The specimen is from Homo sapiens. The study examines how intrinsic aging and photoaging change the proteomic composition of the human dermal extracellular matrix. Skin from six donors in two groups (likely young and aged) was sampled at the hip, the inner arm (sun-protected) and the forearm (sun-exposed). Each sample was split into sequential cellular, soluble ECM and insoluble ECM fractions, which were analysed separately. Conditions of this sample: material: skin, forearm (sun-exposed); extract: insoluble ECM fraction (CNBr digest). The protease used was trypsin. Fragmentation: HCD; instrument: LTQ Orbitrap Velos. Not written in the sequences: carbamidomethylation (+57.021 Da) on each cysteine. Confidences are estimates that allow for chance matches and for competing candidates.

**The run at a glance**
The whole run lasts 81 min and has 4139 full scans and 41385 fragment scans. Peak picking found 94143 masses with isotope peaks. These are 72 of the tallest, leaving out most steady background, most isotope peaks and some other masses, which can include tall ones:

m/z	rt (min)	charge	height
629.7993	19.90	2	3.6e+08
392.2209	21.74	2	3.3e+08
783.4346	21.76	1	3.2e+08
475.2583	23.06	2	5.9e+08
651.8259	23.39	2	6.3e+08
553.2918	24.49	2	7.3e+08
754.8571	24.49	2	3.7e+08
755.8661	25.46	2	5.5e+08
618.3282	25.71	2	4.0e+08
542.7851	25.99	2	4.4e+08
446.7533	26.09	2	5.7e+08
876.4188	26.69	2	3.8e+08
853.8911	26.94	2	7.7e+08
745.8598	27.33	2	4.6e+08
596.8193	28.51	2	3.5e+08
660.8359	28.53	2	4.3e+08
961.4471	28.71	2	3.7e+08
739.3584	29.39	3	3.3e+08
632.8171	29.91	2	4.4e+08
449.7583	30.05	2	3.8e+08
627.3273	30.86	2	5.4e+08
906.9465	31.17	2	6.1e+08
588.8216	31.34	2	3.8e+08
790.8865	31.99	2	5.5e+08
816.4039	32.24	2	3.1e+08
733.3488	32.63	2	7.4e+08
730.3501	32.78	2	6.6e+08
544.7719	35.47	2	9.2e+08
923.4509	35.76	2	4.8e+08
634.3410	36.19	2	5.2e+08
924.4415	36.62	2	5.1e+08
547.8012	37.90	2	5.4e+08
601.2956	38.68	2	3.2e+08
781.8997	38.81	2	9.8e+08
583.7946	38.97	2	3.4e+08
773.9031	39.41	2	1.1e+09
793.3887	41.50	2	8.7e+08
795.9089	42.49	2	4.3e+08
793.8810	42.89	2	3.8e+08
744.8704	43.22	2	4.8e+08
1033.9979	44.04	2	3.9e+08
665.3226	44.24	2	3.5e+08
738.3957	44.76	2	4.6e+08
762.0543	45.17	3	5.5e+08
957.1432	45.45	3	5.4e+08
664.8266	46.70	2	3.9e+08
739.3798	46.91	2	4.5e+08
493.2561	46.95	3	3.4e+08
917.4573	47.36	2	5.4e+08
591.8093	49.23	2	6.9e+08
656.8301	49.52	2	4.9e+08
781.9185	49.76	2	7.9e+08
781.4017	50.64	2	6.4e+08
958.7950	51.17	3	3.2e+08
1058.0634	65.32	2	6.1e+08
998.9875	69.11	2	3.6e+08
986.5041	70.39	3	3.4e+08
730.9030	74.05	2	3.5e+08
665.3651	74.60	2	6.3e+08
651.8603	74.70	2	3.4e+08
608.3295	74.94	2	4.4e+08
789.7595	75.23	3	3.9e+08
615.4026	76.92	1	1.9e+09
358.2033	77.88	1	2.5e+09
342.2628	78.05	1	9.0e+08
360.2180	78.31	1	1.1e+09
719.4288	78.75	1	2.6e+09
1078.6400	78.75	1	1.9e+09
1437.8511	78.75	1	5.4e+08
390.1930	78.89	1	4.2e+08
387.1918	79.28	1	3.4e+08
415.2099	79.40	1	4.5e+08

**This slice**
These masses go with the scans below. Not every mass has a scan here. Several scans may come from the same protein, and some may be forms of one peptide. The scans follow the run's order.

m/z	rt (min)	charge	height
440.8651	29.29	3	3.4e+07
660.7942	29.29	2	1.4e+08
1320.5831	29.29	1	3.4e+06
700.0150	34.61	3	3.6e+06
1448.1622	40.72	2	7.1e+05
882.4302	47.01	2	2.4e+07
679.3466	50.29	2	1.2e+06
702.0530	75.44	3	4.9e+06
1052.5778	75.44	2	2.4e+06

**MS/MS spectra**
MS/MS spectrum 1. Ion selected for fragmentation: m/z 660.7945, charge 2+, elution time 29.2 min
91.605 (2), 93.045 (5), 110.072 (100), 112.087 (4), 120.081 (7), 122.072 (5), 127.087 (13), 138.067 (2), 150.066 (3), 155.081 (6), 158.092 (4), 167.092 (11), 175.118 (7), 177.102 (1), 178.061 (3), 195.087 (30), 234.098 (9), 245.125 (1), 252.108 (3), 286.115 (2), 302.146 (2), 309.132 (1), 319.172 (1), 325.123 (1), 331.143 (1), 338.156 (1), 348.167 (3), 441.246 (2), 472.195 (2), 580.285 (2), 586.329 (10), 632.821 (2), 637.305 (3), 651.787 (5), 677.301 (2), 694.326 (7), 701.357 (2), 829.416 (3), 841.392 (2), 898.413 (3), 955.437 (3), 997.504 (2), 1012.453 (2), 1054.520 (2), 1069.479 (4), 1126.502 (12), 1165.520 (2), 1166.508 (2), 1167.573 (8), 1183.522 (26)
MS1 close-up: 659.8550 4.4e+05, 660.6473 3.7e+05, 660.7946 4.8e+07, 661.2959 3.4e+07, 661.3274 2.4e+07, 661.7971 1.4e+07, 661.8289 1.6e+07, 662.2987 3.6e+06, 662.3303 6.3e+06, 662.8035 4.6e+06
Potential peptides: {"HGGGGGGFGGGGFGSR": "99%"}
What each peak is:
- imm H, 110.07
- b2, 195.09
- y15, 1183.52
- y14, 1126.50
- a2, 167.09
- b3-H2O, 234.10
- y1, 175.12
- imm F, 120.08
- y8, 694.33
- prec-H2O 2+, 651.79
- y13, 1069.48
- y1-NH3, 158.09
- imm R-NH3, 112.09
- b3, 252.11
- y11, 955.44
- y10, 898.41
- y7, 637.31
- y12, 1012.45
- y6, 580.29
- y3-NH3, 302.15
- y8-NH3, 677.30
- y15-H2O, 1165.52
- y9, 841.39
- b4, 309.13
- y3, 319.17
- y2-NH3, 245.13

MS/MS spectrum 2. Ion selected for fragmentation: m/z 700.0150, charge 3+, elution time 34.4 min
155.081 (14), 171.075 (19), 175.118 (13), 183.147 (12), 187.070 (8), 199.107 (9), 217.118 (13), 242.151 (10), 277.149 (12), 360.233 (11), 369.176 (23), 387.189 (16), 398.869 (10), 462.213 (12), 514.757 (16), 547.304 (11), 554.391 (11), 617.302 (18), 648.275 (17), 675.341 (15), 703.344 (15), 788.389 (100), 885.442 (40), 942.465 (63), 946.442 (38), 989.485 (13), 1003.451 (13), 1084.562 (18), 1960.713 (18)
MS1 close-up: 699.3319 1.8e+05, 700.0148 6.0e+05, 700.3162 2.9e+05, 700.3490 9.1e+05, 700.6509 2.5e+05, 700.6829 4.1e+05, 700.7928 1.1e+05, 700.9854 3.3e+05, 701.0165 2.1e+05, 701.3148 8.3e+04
Potential peptides: {"GEP(ox)GPHGIQGPIGPP(ox)GEEGKR": "35%"}
What each peak is:
- y7, 788.39
- y9, 942.47
- y8, 885.44
- b10, 946.44
- int. P(ox)G, 171.08
- b7, 648.28
- y6, 675.34
- b15-H2O 2+, 703.34
- int. GP, 155.08
- y1, 175.12
- y3, 360.23
- int. IQ, 242.15
- b2, 187.07

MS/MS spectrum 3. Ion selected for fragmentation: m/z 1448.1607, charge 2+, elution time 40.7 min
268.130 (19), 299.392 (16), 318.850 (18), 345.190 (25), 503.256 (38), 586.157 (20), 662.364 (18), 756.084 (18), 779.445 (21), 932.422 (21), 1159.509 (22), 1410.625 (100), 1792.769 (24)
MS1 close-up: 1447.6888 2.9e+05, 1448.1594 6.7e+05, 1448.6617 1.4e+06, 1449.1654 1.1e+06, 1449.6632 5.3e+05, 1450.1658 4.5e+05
Potential peptides: {"GPP(ox)GP(ox)VGPPGSNGPVGEPGPEGP(ox)AGNDGTP(ox)GR": "10%", "GP(ox)PGPVGPP(ox)GSNGPVGEPGPEGP(ox)AGNDGTP(ox)GR": "10%", "GPPGP(ox)VGPP(ox)GSNGPVGEPGPEGP(ox)AGNDGTP(ox)GR": "5%", "GP(ox)P(ox)GPVGPPGSNGPVGEPGPEGP(ox)AGNDGTP(ox)GR": "5%"}
What each peak is for the first candidate:
- y15, 1410.63
- y5, 503.26
- y3, 345.19
- y12, 1159.51
- b3, 268.13

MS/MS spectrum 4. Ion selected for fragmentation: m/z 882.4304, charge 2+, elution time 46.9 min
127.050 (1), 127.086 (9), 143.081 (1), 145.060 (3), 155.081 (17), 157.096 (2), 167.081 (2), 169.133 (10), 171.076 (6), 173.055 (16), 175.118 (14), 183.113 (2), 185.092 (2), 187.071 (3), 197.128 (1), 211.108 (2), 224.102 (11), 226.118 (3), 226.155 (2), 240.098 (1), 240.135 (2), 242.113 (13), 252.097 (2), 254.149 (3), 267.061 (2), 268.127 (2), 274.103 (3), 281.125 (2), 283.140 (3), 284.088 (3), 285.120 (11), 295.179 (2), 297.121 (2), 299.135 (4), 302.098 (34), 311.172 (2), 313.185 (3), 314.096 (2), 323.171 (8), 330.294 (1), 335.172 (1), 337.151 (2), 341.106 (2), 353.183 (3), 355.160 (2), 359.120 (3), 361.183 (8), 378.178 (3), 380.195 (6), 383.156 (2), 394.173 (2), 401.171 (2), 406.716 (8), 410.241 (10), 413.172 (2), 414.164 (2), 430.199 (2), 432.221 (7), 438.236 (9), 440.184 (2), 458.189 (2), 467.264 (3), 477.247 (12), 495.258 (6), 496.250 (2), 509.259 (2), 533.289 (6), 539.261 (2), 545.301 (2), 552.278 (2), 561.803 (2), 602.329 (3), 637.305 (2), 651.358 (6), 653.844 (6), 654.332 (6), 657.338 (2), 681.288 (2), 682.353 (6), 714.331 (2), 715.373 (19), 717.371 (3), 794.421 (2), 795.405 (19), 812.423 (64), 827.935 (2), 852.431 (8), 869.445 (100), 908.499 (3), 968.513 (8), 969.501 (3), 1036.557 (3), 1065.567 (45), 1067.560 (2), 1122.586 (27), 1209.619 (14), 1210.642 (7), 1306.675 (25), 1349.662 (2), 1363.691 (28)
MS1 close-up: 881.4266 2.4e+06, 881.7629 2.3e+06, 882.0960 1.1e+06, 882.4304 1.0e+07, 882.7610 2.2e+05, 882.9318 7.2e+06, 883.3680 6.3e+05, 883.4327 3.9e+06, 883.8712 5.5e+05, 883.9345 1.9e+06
Potential peptides: {"DGEVGPSGPVGPP(ox)GLAGER": "90%"}
What each peak is:
- y9, 869.45
- y8, 812.42
- y11, 1065.57
- b3, 302.10
- y15, 1363.69
- y12, 1122.59
- y14, 1306.68
- y7, 715.37
- y8-NH3, 795.41
- int. GP, 155.08
- b2, 173.06
- y13, 1209.62
- y1, 175.12
- int. GPS, 242.11
- int. GPS-H2O, 224.10
- int. PV-CO, 169.13
- int. PSGPV, 438.24
- int. GP-CO, 127.09
- y9-NH3, 852.43
- y10, 968.51
- y3, 361.18
- y4, 432.22
- y11 2+, 533.29
- int. PSGPVG, 495.26
- y15 2+, 682.35
- y14 2+, 653.84
- int. P(ox)G, 171.08
- int. GPSG, 299.14
- y6, 602.33
- a2, 145.06
- b3-H2O, 284.09
- int. VGP, 254.15
- int. GE, 187.07
- a3, 274.10
- b8-H2O, 681.29
- int. GPVG, 311.17
- y12 2+, 561.80
- b4, 401.17
- y8-H2O, 794.42
- int. VG, 157.10
- y5, 545.30
- int. PS, 185.09
- b5, 458.19
- int. PP(ox), 211.11
- b5-H2O, 440.18
- int. PP(ox)-CO, 183.11
- int. GPP(ox), 268.13
- b4-H2O, 383.16
- int. PS-H2O, 167.08
- int. P(ox)G-CO, 143.08
- int. PV, 197.13

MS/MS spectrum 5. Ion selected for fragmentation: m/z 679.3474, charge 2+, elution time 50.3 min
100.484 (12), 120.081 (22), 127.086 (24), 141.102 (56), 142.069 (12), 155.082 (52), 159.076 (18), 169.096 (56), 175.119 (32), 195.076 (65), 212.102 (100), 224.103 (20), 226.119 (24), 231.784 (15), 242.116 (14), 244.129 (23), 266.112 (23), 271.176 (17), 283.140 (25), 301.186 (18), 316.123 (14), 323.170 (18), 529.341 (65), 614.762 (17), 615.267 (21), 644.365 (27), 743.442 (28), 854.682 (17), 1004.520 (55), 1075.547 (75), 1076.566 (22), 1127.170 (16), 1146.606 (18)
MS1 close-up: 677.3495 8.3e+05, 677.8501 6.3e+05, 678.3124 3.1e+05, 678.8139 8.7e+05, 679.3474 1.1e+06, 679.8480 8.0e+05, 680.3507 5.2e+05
Potential peptides: {"NPAATCVDLQLR": "99%"}
What each peak is:
- b2, 212.10
- y9, 1075.55
- y4, 529.34
- b2-NH3, 195.08
- int. PA-CO, 141.10
- int. PA, 169.10
- y8, 1004.52
- y1, 175.12
- y6, 743.44
- y5, 644.37
- b3, 283.14
- int. AAT-H2O, 226.12
- int. AAT, 244.13
- b3-NH3, 266.11
- b6, 615.27
- y10, 1146.61
- y2-NH3, 271.18

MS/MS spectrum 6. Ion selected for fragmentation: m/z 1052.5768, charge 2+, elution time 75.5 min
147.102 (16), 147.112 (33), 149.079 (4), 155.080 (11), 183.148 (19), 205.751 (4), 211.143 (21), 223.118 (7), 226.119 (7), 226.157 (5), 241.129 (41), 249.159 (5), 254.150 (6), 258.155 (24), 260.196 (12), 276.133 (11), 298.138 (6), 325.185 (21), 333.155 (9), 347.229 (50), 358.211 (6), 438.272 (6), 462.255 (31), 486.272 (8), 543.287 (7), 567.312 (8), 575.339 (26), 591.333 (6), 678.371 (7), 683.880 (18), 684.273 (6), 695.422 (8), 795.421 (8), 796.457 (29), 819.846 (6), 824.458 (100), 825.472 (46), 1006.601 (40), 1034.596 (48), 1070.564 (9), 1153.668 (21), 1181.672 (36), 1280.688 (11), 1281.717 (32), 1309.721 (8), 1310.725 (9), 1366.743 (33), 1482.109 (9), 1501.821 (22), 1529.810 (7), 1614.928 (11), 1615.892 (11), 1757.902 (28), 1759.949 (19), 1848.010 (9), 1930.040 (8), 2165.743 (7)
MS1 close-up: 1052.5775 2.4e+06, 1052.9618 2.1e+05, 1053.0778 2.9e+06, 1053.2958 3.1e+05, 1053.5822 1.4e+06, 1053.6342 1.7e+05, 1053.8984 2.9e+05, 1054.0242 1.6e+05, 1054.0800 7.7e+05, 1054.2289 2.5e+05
Potential peptides: {"TRPINLEPIFQGYIDSLK": "99%"}
What each peak is:
- b7, 824.46
- y3, 347.23
- b9, 1034.60
- b2-NH3, 241.13
- a9, 1006.60
- b10, 1181.67
- y1, 147.11
- b12, 1366.74
- y4, 462.26
- b15, 1757.90
- y5, 575.34
- b2, 258.16
- a13, 1501.82
- a10, 1153.67
- int. PIN, 325.19
- int. PI, 211.14
- int. PI-CO, 183.15
- b12 2+, 683.88
- y2, 260.20
- int. FQ, 276.13
- y11, 1280.69
- int. FQG, 333.16
- b11 iso1, 1310.73
- y9, 1070.56
- b11, 1309.72
- b6, 695.42
- int. PIFQ, 486.27
- int. PINLE, 567.31
- y7, 795.42
- b13, 1529.81
- int. PIF, 358.21
- b10 2+, 591.33
- int. PINL, 438.27

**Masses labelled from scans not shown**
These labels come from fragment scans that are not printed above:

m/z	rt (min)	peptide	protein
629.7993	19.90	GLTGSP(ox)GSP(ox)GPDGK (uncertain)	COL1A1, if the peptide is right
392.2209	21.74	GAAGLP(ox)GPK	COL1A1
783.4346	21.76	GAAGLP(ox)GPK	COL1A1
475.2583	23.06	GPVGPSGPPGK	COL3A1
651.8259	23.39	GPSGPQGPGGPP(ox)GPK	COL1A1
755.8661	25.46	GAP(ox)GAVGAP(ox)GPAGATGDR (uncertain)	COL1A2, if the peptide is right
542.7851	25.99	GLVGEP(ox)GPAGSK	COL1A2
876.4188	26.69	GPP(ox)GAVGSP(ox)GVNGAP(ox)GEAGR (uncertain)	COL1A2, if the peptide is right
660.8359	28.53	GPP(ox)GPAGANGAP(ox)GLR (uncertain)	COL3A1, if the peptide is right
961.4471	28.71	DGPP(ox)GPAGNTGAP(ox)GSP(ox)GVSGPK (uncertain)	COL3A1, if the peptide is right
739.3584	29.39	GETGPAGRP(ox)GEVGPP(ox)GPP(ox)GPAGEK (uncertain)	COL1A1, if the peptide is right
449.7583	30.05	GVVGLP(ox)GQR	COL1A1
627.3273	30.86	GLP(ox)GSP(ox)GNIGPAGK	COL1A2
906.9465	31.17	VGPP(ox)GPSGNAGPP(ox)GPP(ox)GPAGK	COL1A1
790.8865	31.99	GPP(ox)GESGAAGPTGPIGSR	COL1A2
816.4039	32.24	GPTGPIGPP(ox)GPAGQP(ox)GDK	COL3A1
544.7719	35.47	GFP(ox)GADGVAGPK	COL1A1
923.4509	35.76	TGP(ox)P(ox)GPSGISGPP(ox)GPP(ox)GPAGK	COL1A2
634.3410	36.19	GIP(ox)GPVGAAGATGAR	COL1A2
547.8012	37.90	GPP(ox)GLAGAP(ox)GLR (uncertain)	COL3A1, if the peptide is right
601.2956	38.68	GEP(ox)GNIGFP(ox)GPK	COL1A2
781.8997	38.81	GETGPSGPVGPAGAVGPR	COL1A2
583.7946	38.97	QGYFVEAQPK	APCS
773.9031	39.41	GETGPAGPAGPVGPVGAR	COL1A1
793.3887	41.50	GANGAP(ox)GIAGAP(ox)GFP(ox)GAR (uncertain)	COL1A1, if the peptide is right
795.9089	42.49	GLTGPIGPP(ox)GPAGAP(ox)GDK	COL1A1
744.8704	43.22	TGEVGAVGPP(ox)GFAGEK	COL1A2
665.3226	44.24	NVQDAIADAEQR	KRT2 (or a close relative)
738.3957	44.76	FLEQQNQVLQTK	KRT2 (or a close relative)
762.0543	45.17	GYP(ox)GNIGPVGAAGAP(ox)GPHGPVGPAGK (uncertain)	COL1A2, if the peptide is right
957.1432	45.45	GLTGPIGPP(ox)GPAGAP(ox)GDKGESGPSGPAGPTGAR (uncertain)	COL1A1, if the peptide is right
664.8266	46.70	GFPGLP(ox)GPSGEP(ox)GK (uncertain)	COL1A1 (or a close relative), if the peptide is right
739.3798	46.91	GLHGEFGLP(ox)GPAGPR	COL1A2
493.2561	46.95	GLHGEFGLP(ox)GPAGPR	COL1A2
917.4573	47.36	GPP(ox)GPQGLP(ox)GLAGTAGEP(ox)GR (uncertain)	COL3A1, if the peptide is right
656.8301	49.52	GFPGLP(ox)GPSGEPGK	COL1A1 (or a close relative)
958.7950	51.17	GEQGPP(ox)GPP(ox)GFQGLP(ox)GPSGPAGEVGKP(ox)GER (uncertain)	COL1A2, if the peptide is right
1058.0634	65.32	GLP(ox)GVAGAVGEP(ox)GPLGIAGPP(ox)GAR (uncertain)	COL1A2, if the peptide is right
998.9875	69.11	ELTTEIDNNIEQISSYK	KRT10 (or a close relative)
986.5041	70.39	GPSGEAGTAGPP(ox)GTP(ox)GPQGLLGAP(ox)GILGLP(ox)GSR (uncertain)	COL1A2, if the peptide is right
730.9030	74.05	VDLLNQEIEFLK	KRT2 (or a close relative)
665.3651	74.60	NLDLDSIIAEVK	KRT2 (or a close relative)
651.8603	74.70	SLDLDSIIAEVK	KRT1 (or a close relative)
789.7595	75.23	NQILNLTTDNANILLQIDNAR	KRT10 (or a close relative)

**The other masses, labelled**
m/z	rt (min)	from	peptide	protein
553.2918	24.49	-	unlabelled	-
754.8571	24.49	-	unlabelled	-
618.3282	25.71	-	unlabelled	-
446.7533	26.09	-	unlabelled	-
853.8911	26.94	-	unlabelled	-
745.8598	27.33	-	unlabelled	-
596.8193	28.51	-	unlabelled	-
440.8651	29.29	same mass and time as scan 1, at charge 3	HGGGGGGFGGGGFGSR	KRT2 (or a close relative)
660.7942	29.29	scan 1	HGGGGGGFGGGGFGSR	KRT2 (or a close relative)
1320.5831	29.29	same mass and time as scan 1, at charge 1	HGGGGGGFGGGGFGSR	KRT2 (or a close relative)
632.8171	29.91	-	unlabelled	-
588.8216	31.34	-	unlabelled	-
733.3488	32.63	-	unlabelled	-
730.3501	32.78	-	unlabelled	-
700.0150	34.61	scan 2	GEP(ox)GPHGIQGPIGPP(ox)GEEGKR (only a guess)	COL5A2, if the peptide is right
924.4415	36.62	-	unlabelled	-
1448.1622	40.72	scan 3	GPP(ox)GP(ox)VGPPGSNGPVGEPGPEGP(ox)AGNDGTP(ox)GR (only a guess)	COL5A2, if the peptide is right
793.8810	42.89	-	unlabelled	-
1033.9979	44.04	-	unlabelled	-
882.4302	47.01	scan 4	DGEVGPSGPVGPP(ox)GLAGER	COL5A2
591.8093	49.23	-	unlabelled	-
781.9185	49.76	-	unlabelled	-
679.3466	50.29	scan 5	NPAATCVDLQLR	CPZ
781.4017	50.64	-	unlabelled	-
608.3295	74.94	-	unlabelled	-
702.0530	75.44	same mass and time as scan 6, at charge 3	TRPINLEPIFQGYIDSLK	KRT2 (or a close relative)
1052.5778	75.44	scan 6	TRPINLEPIFQGYIDSLK	KRT2 (or a close relative)
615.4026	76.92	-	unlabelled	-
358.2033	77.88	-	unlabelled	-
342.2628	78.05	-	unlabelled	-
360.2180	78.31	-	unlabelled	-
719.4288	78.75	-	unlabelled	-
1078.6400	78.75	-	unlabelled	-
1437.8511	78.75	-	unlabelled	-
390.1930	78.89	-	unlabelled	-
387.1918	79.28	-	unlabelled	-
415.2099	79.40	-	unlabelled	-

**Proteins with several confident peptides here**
- Scans 1 and 6: 2 peptides of Keratin, type II cytoskeletal 2 epidermal (KRT2, P35908). These scans cover residues 46-61 and 220-237 of its 639 residues.